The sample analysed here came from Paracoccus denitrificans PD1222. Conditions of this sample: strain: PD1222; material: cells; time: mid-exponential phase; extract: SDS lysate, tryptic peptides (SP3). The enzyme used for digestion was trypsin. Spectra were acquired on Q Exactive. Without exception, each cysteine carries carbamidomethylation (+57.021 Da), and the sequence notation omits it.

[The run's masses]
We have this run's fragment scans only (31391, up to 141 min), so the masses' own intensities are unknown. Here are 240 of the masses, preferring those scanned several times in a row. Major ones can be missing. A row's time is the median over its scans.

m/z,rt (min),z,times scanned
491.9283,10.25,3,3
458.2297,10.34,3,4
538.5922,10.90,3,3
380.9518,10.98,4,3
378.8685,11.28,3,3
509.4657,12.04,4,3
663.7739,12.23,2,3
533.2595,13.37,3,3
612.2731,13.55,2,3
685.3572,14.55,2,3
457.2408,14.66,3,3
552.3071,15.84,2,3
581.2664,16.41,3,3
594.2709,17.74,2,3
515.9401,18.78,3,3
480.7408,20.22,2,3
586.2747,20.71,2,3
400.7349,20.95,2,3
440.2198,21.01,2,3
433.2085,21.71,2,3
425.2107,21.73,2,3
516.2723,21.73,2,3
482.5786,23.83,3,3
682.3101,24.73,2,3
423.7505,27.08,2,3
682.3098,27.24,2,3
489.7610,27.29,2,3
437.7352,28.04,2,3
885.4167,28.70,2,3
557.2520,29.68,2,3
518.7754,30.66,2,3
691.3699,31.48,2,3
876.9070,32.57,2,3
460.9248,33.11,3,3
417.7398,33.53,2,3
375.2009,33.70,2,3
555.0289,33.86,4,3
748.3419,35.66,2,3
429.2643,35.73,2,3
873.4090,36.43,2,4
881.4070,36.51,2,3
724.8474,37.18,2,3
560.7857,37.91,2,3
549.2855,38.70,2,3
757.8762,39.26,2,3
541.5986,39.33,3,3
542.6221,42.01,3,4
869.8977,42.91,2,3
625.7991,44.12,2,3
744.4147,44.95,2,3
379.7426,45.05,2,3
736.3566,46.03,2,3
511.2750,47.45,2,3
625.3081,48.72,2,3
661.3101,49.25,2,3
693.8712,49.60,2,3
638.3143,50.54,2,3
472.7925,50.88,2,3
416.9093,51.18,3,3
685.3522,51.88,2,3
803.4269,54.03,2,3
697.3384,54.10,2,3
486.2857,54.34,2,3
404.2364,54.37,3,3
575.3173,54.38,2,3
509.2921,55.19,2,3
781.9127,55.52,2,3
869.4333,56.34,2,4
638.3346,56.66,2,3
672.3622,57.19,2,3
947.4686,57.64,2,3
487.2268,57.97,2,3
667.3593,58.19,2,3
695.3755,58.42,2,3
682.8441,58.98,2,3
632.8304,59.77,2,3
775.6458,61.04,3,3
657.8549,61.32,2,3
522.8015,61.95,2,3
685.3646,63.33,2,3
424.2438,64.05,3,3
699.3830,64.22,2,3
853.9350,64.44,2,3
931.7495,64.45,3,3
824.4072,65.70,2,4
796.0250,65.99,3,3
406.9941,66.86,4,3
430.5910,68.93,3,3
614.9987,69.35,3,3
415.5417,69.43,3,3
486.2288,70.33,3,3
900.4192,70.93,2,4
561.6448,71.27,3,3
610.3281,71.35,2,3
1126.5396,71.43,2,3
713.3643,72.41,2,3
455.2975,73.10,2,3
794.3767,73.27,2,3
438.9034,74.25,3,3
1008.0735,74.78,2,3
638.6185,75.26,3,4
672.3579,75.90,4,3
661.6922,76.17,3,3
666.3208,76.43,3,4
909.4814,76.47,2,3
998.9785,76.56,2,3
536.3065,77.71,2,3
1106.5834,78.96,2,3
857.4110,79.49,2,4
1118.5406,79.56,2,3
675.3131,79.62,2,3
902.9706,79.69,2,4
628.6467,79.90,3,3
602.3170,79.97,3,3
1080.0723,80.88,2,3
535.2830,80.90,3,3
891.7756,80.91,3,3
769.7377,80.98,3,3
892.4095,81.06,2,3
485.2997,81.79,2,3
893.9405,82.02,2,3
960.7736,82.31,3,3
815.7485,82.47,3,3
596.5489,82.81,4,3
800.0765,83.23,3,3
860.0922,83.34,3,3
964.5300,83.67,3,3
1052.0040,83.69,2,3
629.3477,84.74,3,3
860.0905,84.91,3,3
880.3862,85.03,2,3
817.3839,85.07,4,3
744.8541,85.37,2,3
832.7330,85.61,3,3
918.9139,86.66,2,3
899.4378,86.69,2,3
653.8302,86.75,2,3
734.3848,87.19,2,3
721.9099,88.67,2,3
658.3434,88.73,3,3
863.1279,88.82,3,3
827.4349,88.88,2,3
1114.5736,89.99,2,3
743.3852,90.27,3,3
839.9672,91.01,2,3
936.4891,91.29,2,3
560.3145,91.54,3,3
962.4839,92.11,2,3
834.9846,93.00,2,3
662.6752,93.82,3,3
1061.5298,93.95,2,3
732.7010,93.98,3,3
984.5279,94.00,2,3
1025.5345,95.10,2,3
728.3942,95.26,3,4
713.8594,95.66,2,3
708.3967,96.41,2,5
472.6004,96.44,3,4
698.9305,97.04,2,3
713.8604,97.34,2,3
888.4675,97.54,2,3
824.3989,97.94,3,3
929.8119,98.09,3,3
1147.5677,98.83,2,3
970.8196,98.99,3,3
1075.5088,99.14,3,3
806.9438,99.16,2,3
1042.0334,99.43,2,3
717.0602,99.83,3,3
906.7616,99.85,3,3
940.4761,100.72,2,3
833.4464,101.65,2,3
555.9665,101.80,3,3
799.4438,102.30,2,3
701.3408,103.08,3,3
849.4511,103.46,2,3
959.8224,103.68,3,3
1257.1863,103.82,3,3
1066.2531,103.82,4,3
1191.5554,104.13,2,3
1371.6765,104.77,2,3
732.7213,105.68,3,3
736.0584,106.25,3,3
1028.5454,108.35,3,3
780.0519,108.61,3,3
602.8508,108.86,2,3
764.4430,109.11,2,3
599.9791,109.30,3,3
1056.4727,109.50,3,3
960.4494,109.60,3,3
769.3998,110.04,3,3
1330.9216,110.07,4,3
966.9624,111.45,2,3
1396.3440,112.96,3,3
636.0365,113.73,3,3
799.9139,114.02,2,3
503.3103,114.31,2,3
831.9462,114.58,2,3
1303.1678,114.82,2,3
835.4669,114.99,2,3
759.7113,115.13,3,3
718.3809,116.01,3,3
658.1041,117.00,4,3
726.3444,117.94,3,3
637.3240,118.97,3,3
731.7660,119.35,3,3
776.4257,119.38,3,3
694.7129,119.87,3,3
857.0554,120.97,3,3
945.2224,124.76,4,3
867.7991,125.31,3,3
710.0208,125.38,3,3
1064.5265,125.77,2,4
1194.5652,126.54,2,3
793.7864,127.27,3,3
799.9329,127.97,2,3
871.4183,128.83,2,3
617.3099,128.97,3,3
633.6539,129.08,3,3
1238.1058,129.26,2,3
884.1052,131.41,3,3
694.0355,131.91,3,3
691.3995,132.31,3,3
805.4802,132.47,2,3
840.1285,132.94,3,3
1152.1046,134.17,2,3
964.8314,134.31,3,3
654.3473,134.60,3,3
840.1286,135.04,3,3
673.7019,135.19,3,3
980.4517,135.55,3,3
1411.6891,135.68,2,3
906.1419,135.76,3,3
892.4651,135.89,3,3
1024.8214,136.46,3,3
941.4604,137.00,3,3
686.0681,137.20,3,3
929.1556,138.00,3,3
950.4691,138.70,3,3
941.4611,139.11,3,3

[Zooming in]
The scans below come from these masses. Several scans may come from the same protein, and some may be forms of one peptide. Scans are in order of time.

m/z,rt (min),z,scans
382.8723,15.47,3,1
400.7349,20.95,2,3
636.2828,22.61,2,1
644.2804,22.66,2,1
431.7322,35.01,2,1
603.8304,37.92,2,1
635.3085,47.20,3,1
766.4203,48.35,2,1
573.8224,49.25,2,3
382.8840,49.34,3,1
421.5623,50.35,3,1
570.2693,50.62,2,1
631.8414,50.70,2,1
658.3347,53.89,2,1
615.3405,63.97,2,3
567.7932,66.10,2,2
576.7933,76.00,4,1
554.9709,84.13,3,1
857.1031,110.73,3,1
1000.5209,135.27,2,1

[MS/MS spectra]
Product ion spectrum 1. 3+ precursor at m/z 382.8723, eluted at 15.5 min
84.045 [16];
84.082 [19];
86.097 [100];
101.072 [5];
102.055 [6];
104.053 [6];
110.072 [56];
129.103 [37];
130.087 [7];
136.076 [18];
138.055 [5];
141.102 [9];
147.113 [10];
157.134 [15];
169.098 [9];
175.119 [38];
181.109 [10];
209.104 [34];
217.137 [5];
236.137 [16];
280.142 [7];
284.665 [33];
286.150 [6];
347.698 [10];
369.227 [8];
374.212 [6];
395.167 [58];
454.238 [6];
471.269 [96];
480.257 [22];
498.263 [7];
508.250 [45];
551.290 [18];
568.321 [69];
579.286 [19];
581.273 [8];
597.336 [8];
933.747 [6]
Peaks accounted for:
* 175.119 = y1
* 374.212 = y3
* 471.269 = y4
* 236.137 = y4++
* 568.321 = y5
* 284.665 = y5++
* 209.104 = b2
* 280.142 = b3
* 395.167 = b4
* 508.250 = b5
* 579.286 = b6
* 286.150 = y2-NH3
* 454.238 = y4-NH3
* 551.290 = y5-NH3
* 181.109 = a2
* 480.257 = a5
* 141.102 = int(AP-CO)
* 169.098 = int(AP)
* 84.045 = Q-NH3 immonium
* 86.097 = L/I immonium
* 101.072 = Q immonium
* 110.072 = H immonium
Top hit: HAADIAPPAQR 99%
Source protein: Uncharacterized protein (Pden_2217, A1B465)

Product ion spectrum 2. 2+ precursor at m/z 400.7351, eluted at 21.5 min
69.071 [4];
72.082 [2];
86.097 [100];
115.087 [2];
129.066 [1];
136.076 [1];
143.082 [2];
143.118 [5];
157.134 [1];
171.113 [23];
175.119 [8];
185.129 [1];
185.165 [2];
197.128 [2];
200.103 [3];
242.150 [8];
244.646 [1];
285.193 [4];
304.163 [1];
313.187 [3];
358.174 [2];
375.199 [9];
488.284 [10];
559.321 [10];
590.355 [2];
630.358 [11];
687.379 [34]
Peaks accounted for:
* 175.119 = y1
* 304.163 = y2
* 375.199 = y3
* 488.284 = y4
* 244.646 = y4++
* 559.321 = y5
* 630.358 = y6
* 687.379 = y7
* 171.113 = b2
* 242.150 = b3
* 313.187 = b4
* 358.174 = y3-NH3
* 143.118 = a2
* 285.193 = a4
* 115.087 = int(AA-CO)
* 129.066 = int(GA)
* 143.082 = int(AA)
* 157.134 = int(AI-CO)
* 185.129 = int(AI)
* 200.103 = int(GAA)
* 86.097 = L/I immonium
Top hit: IGAAIAER 99%
Source protein: Large ribosomal subunit protein uL18 (rplR, A1B043)

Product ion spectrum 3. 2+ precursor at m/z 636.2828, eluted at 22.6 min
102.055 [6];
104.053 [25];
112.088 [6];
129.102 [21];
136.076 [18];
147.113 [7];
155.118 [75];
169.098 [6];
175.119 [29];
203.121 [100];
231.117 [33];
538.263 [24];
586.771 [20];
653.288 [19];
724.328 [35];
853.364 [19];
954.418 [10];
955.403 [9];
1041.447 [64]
Peaks accounted for:
* 175.119 = y1
* 538.263 = y4
* 653.288 = y5
* 724.328 = y6
* 853.364 = y7
* 954.418 = y8
* 1041.447 = y9
* 231.117 = b2
* 203.121 = a2
* 102.055 = E immonium
* 104.053 = M immonium
* 112.088 = R-NH3 immonium
* 136.076 = Y immonium
Top hit: VMSTEADYAER 99%
Source protein: Mannonate dehydratase (uxuA, A1BC77)

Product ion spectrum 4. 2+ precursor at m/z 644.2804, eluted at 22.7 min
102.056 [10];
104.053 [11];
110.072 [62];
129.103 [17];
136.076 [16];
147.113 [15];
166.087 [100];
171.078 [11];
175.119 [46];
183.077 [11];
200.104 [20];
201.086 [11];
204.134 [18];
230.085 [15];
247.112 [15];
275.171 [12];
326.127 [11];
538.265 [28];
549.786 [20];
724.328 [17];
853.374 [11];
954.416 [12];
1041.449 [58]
Compared with scan 3, this peptide measures about 16.00 Da heavier. The peaks in common include that scan's y1, y4, y6, y7, y8 and y9. Shifted by that mass: that scan's b2 to 247.112.
Peaks accounted for:
* 175.119 = y1
* 538.265 = y4
* 724.328 = y6
* 853.374 = y7
* 954.416 = y8
* 1041.449 = y9
* 247.112 = b2
* 102.056 = E immonium
* 104.053 = M immonium
* 136.076 = Y immonium
Top hit: VM[Oxidation]STEADYAER 99%
Source protein: Mannonate dehydratase (uxuA, A1BC77)

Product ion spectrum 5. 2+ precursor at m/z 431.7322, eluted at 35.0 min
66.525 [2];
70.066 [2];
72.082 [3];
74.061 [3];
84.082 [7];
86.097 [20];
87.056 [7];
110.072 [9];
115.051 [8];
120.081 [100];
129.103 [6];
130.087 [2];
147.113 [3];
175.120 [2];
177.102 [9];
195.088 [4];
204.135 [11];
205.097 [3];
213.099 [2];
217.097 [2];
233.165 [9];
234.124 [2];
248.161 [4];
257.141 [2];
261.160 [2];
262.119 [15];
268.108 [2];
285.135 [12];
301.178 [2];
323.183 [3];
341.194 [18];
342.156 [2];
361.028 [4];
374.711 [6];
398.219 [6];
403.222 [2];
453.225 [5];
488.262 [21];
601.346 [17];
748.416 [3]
Peaks accounted for:
* 147.113 = y1
* 204.135 = y2
* 341.194 = y3
* 488.262 = y4
* 601.346 = y5
* 301.178 = y5++
* 748.416 = y6
* 374.711 = y6++
* 403.222 = y7++
* 115.051 = b2
* 262.119 = b3
* 129.103 = y1-H2O
* 130.087 = y1-NH3
* 323.183 = y3-H2O
* 87.056 = a2
* 234.124 = a3
* 177.102 = int(GF-CO)
* 195.088 = int(HG)
* 205.097 = int(GF)
* 233.165 = int(FL-CO)
* 257.141 = int(FH-CO)
* 261.160 = int(FL)
* 285.135 = int(FH)
* 342.156 = int(FHG)
* 398.219 = int(LFH)
* 84.082 = K-NH3 immonium
* 86.097 = L/I immonium
* 110.072 = H immonium
* 120.081 = F immonium
Top hit: GGFLFHGK 99%
Source protein: Large ribosomal subunit protein uL18 (rplR, A1B043)

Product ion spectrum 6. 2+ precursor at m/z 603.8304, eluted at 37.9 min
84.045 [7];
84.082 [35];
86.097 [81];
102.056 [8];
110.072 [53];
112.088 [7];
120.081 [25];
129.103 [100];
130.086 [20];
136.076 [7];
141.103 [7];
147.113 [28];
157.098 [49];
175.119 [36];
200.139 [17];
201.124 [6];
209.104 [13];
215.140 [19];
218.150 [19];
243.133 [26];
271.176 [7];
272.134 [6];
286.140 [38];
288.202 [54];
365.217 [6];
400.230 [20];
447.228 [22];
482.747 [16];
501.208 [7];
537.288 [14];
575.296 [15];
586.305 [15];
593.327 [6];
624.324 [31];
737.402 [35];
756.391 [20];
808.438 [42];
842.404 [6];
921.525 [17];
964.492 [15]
Peaks accounted for:
* 400.230 = y4
* 537.288 = y5
* 624.324 = y6
* 737.402 = y7
* 808.438 = y8
* 921.525 = y9
* 157.098 = b2
* 286.140 = b3
* 129.103 = a2
* 201.124 = int(LS)
* 84.045 = E-H2O immonium
* 86.097 = L/I immonium
* 102.056 = E immonium
* 110.072 = H immonium
* 112.088 = R-NH3 immonium
Top hit: GVELALSHGARP 99%
Source protein: Mannonate dehydratase (uxuA, A1BC77)
Likely interfering peptide: IEAHYEVFAK, charge 2, m/z 603.81; its peaks: y1 147.113, y2 218.150, b2 243.133, y3 365.217, y5 593.327, y6 756.391, b7 842.404, y8 964.492

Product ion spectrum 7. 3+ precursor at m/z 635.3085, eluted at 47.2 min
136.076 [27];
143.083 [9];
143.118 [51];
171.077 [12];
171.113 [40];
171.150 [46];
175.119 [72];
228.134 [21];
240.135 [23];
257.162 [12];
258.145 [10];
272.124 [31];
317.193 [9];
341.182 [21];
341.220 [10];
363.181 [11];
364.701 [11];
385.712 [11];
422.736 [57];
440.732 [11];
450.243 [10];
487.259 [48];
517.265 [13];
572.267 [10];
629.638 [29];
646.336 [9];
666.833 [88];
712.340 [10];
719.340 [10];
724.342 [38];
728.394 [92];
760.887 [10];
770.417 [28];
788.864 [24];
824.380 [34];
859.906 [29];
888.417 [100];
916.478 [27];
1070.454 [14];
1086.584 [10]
Peaks accounted for:
* 175.119 = y1
* 317.193 = y3
* 422.736 = y7++
* 487.259 = y8++
* 666.833 = y11++
* 724.342 = y12++
* 788.864 = y13++
* 824.380 = y14++
* 859.906 = y15++
* 888.417 = y16++
* 257.162 = b3
* 572.267 = b6
* 719.340 = b7
* 240.135 = b3-NH3
* 629.638 = prec-NH3+++
* 143.083 = int(AA)
* 272.124 = int(AAE)
Top hit: KGAAEDFPDEIREEAAR 99%
Source protein: Mannonate dehydratase (uxuA, A1BC77)

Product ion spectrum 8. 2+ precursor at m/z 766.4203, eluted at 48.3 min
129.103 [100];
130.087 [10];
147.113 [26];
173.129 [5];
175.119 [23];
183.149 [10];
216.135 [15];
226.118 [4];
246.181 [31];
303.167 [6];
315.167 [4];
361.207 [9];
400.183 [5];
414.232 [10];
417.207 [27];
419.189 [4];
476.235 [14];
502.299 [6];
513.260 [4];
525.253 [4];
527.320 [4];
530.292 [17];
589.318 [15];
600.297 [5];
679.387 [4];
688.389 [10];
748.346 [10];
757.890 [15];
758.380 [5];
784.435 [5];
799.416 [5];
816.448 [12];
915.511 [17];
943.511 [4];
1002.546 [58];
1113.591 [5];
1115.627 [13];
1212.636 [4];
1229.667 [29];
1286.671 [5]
Peaks accounted for:
* 147.113 = y1
* 246.181 = y2
* 361.207 = y3
* 476.235 = y4
* 589.318 = y5
* 688.389 = y6
* 816.448 = y7
* 915.511 = y8
* 1002.546 = y9
* 1115.627 = y10
* 1229.667 = y11
* 679.387 = y12++
* 303.167 = b3
* 417.207 = b4
* 530.292 = b5
* 943.511 = b9
* 1286.671 = b12
* 129.103 = y1-H2O
* 130.087 = y1-NH3
* 799.416 = y7-NH3
* 1212.636 = y11-NH3
* 400.183 = b4-NH3
* 513.260 = b5-NH3
* 600.297 = b6-NH3
* 502.299 = a5
* 216.135 = int(SK)
* 315.167 = int(NIS)
* 414.232 = int(NISV)
Top hit: SSKNISVQVIDDVK 99%
Source protein: Large ribosomal subunit protein uL18 (rplR, A1B043)

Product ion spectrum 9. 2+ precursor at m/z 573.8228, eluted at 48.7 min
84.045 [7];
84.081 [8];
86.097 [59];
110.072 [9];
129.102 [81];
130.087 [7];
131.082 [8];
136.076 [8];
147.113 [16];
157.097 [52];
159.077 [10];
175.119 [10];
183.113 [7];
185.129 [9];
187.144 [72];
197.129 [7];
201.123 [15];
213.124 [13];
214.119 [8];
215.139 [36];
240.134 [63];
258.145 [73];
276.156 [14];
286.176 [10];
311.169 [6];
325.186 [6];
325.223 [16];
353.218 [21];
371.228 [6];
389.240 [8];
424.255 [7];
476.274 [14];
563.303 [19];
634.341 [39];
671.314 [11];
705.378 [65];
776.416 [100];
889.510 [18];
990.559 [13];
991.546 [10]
Peaks accounted for:
* 147.113 = y1
* 276.156 = y2
* 389.240 = y3
* 476.274 = y4
* 563.303 = y5
* 634.341 = y6
* 705.378 = y7
* 776.416 = y8
* 157.097 = b2
* 258.145 = b3
* 371.228 = b4
* 130.087 = y1-NH3
* 240.134 = b3-H2O
* 353.218 = b4-H2O
* 424.255 = b5-H2O
* 129.102 = a2
* 131.082 = int(AS-CO)
* 159.077 = int(AS)
* 183.113 = int(VT-H2O)
* 185.129 = int(LA)
* 187.144 = int(TL-CO)
* 197.129 = int(TL-H2O)
* 201.123 = int(VT)
* 214.119 = int(AAA)
* 215.139 = int(TL)
* 286.176 = int(TLA)
* 84.045 = E-H2O immonium
* 84.081 = K-NH3 immonium
* 86.097 = L/I immonium
Top hit: GVTLAAASSLEK 99%
Source protein: Large ribosomal subunit protein uL18 (rplR, A1B043)

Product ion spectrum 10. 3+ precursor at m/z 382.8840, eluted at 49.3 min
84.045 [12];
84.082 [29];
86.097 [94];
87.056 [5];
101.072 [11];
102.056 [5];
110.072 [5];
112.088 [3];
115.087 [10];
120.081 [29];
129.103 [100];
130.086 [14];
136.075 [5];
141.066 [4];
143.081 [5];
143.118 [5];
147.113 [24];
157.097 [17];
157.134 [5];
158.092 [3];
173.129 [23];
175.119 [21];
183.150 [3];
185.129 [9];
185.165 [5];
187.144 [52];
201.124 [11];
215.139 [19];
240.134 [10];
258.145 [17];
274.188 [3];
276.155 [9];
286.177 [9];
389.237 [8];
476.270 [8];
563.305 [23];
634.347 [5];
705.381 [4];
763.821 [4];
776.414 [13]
Same neutral mass as scan 9, at another charge. Recurring here: scan 9's y1, y2, y3, y4, y5, y6, y7 and y8.
Peaks accounted for:
* 147.113 = y1
* 276.155 = y2
* 389.237 = y3
* 476.270 = y4
* 563.305 = y5
* 634.347 = y6
* 705.381 = y7
* 776.414 = y8
* 157.097 = b2
* 258.145 = b3
* 130.086 = y1-NH3
* 240.134 = b3-H2O
* 129.103 = a2
* 115.087 = int(AA-CO)
* 143.081 = int(AA)
* 157.134 = int(LA-CO)
* 173.129 = int(VT-CO)
* 185.129 = int(LA)
* 187.144 = int(TL-CO)
* 201.124 = int(VT)
* 215.139 = int(TL)
* 286.177 = int(TLA)
* 84.045 = E-H2O immonium
* 84.082 = K-NH3 immonium
* 86.097 = L/I immonium
* 102.056 = E immonium
Top hit: GVTLAAASSLEK 99%
Source protein: Large ribosomal subunit protein uL18 (rplR, A1B043)

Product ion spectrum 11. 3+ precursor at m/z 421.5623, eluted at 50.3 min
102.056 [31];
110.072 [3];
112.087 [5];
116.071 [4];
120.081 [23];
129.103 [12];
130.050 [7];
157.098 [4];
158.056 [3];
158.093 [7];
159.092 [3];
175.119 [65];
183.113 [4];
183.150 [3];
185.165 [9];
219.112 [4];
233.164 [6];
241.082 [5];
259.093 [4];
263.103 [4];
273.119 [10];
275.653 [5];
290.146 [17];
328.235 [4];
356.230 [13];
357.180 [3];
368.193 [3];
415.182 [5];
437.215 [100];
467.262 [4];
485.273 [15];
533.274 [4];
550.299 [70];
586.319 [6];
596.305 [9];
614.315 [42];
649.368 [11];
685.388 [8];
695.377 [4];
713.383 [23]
Peaks accounted for:
* 175.119 = y1
* 290.146 = y2
* 437.215 = y3
* 219.112 = y3++
* 550.299 = y4
* 275.653 = y4++
* 649.368 = y5
* 356.230 = b4
* 485.273 = b5
* 614.315 = b6
* 713.383 = b7
* 158.093 = y1-NH3
* 273.119 = y2-NH3
* 533.274 = y4-NH3
* 183.113 = b2-NH3
* 467.262 = b5-H2O
* 596.305 = b6-H2O
* 695.377 = b7-H2O
* 328.235 = a4
* 586.319 = a6
* 685.388 = a7
* 129.103 = int(GV-CO)
* 157.098 = int(GV)
* 241.082 = int(EE-H2O)
* 259.093 = int(EE)
* 263.103 = int(FD)
* 357.180 = int(AGVE)
* 415.182 = int(GVEE)
* 102.056 = E immonium
* 112.087 = R-NH3 immonium
* 120.081 = F immonium
Top hit: KAGVEEVIFDR 99%
Source protein: Large ribosomal subunit protein uL18 (rplR, A1B043)

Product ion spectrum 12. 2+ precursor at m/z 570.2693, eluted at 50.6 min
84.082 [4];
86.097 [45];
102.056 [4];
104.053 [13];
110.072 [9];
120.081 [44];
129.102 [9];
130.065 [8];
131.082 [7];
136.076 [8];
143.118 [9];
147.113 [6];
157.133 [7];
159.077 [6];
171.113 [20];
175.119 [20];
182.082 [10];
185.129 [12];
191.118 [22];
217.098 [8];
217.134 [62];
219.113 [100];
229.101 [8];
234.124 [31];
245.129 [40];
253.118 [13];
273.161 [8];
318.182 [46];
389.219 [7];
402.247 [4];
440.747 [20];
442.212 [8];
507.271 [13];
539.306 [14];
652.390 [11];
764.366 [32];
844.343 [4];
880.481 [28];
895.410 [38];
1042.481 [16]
Peaks accounted for:
* 175.119 = y1
* 507.271 = y5
* 764.366 = y8
* 895.410 = y9
* 1042.481 = y10
* 245.129 = b2
* 217.134 = a2
* 102.056 = E immonium
* 104.053 = M immonium
* 120.081 = F immonium
Top hit: PFMGAEGGFAR 90%

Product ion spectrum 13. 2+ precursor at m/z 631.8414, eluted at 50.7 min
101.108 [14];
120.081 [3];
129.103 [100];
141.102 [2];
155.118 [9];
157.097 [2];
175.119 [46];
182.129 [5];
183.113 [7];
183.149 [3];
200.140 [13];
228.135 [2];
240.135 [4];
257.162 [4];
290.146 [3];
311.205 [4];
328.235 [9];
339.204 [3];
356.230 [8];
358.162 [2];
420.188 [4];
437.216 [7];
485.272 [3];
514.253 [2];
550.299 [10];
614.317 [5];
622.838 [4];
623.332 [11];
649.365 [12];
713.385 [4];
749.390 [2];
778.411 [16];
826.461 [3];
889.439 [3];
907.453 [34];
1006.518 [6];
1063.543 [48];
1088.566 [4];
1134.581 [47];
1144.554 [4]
Same neutral mass as scan 11, in a different charge state and at about the same time. Shared peaks include that scan's b5, b6, b7, y1, y2, y3, y4 and y5.
Peaks accounted for:
* 175.119 = y1
* 290.146 = y2
* 437.216 = y3
* 550.299 = y4
* 649.365 = y5
* 778.411 = y6
* 907.453 = y7
* 1006.518 = y8
* 1063.543 = y9
* 1134.581 = y10
* 200.140 = b2
* 257.162 = b3
* 356.230 = b4
* 485.272 = b5
* 614.317 = b6
* 713.385 = b7
* 826.461 = b8
* 1088.566 = b10
* 420.188 = y3-NH3
* 889.439 = y7-H2O
* 182.129 = b2-H2O
* 183.113 = b2-NH3
* 240.135 = b3-NH3
* 339.204 = b4-NH3
* 101.108 = a1
* 328.235 = a4
* 622.838 = prec-H2O++
* 623.332 = prec-NH3++
* 129.103 = int(GV-CO)
* 157.097 = int(GV)
* 228.135 = int(AGV)
* 358.162 = int(VEE)
* 120.081 = F immonium
Top hit: KAGVEEVIFDR 99%
Source protein: Large ribosomal subunit protein uL18 (rplR, A1B043)

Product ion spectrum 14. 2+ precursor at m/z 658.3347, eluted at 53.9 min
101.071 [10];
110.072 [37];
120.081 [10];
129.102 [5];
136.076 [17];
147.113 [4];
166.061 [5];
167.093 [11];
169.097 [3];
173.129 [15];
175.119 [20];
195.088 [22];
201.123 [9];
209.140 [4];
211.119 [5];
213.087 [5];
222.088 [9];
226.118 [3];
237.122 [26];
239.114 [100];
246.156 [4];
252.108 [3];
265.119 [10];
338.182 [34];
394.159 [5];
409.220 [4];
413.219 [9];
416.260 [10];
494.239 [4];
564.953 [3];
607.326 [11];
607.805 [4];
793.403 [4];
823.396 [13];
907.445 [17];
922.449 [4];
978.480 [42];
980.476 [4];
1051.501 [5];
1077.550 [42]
Peaks accounted for:
* 175.119 = y1
* 494.239 = y4
* 607.326 = y5
* 793.403 = y6
* 907.445 = y7
* 978.480 = y8
* 1077.550 = y9
* 607.805 = y10++
* 239.114 = b2
* 338.182 = b3
* 409.220 = b4
* 211.119 = a2
* 110.072 = H immonium
Top hit: THVANWITSMR 99%
Source protein: Mannonate dehydratase (uxuA, A1BC77)

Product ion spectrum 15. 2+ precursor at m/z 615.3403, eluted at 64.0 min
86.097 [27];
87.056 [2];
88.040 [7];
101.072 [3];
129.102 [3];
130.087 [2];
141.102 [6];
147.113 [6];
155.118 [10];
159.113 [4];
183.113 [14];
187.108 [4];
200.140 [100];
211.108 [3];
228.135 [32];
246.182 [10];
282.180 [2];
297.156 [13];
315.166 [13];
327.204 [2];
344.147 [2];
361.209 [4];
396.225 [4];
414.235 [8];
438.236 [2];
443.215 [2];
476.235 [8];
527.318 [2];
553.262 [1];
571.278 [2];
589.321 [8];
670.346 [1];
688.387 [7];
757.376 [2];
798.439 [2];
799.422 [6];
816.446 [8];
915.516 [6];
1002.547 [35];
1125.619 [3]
Relative to scan 8, this peptide measures about 302.16 Da lighter. The peaks in common include scan 8's y2, y3, y4, y5, y6, y7, y8 and y9. Shifted by that mass: that scan's b5 to 228.135 (b2 here).
Peaks accounted for:
* 147.113 = y1
* 246.182 = y2
* 361.209 = y3
* 476.235 = y4
* 589.321 = y5
* 688.387 = y6
* 816.446 = y7
* 915.516 = y8
* 1002.547 = y9
* 228.135 = b2
* 315.166 = b3
* 414.235 = b4
* 129.102 = y1-H2O
* 130.087 = y1-NH3
* 798.439 = y7-H2O
* 799.422 = y7-NH3
* 211.108 = b2-NH3
* 297.156 = b3-H2O
* 396.225 = b4-H2O
* 87.056 = a1
* 200.140 = a2
* 159.113 = int(SV-CO)
* 187.108 = int(SV)
* 327.204 = int(VQV)
* 344.147 = int(IDD)
* 443.215 = int(VIDD)
* 86.097 = L/I immonium
* 88.040 = D immonium
* 101.072 = Q immonium
Top hit: NISVQVIDDVK 99%
Source protein: Large ribosomal subunit protein uL18 (rplR, A1B043)

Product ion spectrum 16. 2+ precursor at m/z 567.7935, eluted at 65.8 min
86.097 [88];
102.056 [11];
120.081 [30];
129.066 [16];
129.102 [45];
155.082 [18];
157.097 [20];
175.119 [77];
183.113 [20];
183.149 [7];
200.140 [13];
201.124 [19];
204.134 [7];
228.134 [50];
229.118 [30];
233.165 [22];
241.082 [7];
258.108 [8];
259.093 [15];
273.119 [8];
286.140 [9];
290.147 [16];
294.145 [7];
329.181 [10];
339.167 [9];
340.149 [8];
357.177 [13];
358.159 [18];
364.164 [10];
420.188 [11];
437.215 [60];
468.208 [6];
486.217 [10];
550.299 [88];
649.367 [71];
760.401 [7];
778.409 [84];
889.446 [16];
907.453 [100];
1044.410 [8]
Compared with scan 11, the neutral mass is about 128.09 Da lighter. The peaks in common include that scan's y1, y2, y3, y4 and y5. Shifted by that mass: that scan's b4 to 228.134 (b3 here), b5 to 357.177 (b4 here), b6 to 486.217 (b5 here).
Peaks accounted for:
* 175.119 = y1
* 290.147 = y2
* 437.215 = y3
* 550.299 = y4
* 649.367 = y5
* 778.409 = y6
* 907.453 = y7
* 129.066 = b2
* 228.134 = b3
* 357.177 = b4
* 486.217 = b5
* 273.119 = y2-NH3
* 420.188 = y3-NH3
* 760.401 = y6-H2O
* 889.446 = y7-H2O
* 339.167 = b4-H2O
* 468.208 = b5-H2O
* 200.140 = a3
* 329.181 = a4
* 129.102 = int(GV-CO)
* 157.097 = int(GV)
* 201.124 = int(VE-CO)
* 229.118 = int(VE)
* 241.082 = int(EE-H2O)
* 259.093 = int(EE)
* 286.140 = int(GVE)
* 340.149 = int(VEE-H2O)
* 358.159 = int(VEE)
* 86.097 = L/I immonium
* 102.056 = E immonium
* 120.081 = F immonium
Top hit: AGVEEVIFDR 99%
Source protein: Large ribosomal subunit protein uL18 (rplR, A1B043)

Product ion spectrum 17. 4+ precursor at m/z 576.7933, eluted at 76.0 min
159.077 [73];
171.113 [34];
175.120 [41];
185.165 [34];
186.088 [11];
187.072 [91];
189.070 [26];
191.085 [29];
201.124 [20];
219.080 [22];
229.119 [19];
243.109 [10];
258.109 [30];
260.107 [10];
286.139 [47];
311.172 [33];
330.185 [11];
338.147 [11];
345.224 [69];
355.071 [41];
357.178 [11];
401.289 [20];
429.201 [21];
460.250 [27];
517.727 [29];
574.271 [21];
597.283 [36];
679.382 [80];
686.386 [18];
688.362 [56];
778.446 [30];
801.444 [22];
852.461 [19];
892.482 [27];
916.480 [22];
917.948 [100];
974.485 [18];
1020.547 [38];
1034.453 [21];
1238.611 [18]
Peaks accounted for:
* 175.120 = y1
* 345.224 = y3
* 460.250 = y4
* 688.362 = y6
* 801.444 = y7
* 916.480 = y8
* 1238.611 = y11
* 917.948 = y16++
* 974.485 = y17++
* 187.072 = b2
* 258.109 = b3
* 357.178 = b4
* 159.077 = a2
* 171.113 = int(AV)
* 186.088 = int(GQ)
* 201.124 = int(DI-CO)
* 229.119 = int(DI)
* 286.139 = int(DAV)
* 597.283 = int(PMRPD)
Top hit: ADAVIPMRPDHGQDILDDIGR 99%
Source protein: Mannonate dehydratase (uxuA, A1BC77)

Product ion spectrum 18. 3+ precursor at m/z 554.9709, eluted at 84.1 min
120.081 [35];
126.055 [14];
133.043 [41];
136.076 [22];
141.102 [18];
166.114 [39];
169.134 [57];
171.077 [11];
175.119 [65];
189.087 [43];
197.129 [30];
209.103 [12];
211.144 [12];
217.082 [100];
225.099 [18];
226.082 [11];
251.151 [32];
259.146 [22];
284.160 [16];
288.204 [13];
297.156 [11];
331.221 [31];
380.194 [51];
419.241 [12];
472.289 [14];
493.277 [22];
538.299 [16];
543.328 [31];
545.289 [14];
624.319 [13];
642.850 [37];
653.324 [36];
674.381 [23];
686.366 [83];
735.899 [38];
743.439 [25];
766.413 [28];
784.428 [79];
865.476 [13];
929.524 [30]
Peaks accounted for:
* 175.119 = y1
* 543.328 = y5
* 743.439 = y7
* 929.524 = y8
* 674.381 = y12++
* 217.082 = b2
* 735.899 = b14-H2O++
* 189.087 = a2
* 419.241 = int(PLAH)
Top hit: SEVPLAHWSLPAVTR 90%
Source protein: Uncharacterized protein (Pden_2217, A1B465)

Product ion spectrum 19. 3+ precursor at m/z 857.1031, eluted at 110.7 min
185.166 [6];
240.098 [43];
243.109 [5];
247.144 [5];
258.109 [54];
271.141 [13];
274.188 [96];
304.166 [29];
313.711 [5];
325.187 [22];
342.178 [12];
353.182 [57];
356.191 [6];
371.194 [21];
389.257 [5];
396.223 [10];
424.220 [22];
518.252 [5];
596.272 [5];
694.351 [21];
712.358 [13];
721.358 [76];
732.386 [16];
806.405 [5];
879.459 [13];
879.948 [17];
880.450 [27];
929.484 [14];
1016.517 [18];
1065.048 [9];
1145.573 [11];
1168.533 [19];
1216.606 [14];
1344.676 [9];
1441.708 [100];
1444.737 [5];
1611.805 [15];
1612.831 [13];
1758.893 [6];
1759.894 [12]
Peaks accounted for:
* 274.188 = y2
* 518.252 = y4
* 732.386 = y6
* 879.459 = y7
* 1016.517 = y8
* 1145.573 = y9
* 1216.606 = y10
* 1344.676 = y12
* 1441.708 = y13
* 721.358 = y13++
* 1611.805 = y15
* 806.405 = y15++
* 1758.893 = y16
* 879.948 = y16++
* 929.484 = y17++
* 258.109 = b2
* 371.194 = b3
* 712.358 = b7
* 240.098 = b2-H2O
* 353.182 = b3-H2O
* 424.220 = b4-H2O
* 596.272 = b6-NH3
* 694.351 = b7-H2O
* 243.109 = int(AGN)
* 247.144 = int(VF)
* 271.141 = int(GNV)
* 304.166 = int(VFG)
* 325.187 = int(GLPG)
* 342.178 = int(AGNV)
* 356.191 = int(LAGN)
* 880.450 = y16++ M+1
* 1759.894 = y16 M+1
Top hit: EQLAGNVVFGLPGAAEHFTLEDVR 99%
Source protein: Mannonate dehydratase (uxuA, A1BC77)

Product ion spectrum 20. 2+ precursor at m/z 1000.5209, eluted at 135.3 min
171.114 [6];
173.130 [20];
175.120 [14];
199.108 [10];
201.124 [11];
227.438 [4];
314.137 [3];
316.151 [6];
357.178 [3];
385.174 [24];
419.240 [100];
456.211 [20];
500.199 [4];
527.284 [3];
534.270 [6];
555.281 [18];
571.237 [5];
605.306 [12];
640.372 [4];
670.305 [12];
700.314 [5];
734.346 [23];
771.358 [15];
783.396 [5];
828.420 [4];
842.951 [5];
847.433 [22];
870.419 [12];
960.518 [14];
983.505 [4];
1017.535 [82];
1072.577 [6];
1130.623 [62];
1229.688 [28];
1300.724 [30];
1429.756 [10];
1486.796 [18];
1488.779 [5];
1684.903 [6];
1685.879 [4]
Peaks accounted for:
* 175.120 = y1
* 419.240 = y3
* 534.270 = y4
* 605.306 = y5
* 734.346 = y6
* 847.433 = y7
* 960.518 = y8
* 1017.535 = y9
* 1130.623 = y10
* 1229.688 = y11
* 1300.724 = y12
* 1429.756 = y13
* 1486.796 = y14
* 1684.903 = y16
* 842.951 = y16++
* 201.124 = b2
* 316.151 = b3
* 700.314 = b7
* 771.358 = b8
* 870.419 = b9
* 983.505 = b10
* 173.130 = a2
* 171.114 = int(AV)
* 199.108 = int(PT)
* 314.137 = int(DPT)
* 357.178 = int(GEAV)
* 385.174 = int(PTGE)
* 456.211 = int(PTGEA)
* 555.281 = int(PTGEAV)
Top hit: SLDPTGEAVLGLIEADPFR 99%
Source protein: Uncharacterized protein (Pden_2217, A1B465)

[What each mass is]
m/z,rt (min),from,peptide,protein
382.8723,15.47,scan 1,HAADIAPPAQR,Uncharacterized protein (A1B465)
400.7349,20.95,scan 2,IGAAIAER,rplR
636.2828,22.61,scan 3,VMSTEADYAER,uxuA
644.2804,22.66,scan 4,VM[Oxidation]STEADYAER,uxuA
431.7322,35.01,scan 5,GGFLFHGK,rplR
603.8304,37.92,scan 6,GVELALSHGARP,uxuA
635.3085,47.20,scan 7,KGAAEDFPDEIREEAAR,uxuA
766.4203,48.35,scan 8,SSKNISVQVIDDVK,rplR
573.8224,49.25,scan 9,GVTLAAASSLEK,rplR
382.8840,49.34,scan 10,GVTLAAASSLEK,rplR
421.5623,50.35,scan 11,KAGVEEVIFDR,rplR
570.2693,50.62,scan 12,PFMGAEGGFAR,-
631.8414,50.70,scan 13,KAGVEEVIFDR,rplR
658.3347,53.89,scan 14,THVANWITSMR,uxuA
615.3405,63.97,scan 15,NISVQVIDDVK,rplR
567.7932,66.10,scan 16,AGVEEVIFDR,rplR
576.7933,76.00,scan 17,ADAVIPMRPDHGQDILDDIGR,uxuA
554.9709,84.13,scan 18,SEVPLAHWSLPAVTR,Uncharacterized protein (A1B465)
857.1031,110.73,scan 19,EQLAGNVVFGLPGAAEHFTLEDVR,uxuA
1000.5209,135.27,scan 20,SLDPTGEAVLGLIEADPFR,Uncharacterized protein (A1B465)

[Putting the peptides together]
- Scans 1, 18 and 20: 3 peptides of Uncharacterized protein (Pden_2217, A1B465). These scans cover residues 43-57, 133-143 and 299-317 of its 339 residues.
- Scans 2, 5, 8, 9, 10, 11, 13, 15 and 16: 7 peptides of Large ribosomal subunit protein uL18 (rplR, A1B043). These scans cover residues 35-60, 76-83 and 86-104 of its 119 residues.
- Scans 3, 4, 6, 7, 14, 17 and 19: 6 peptides of Mannonate dehydratase (uxuA, A1BC77). These scans cover residues 86-96, 150-166, 177-200, 253-263, 351-371 and 391-402 of its 402 residues.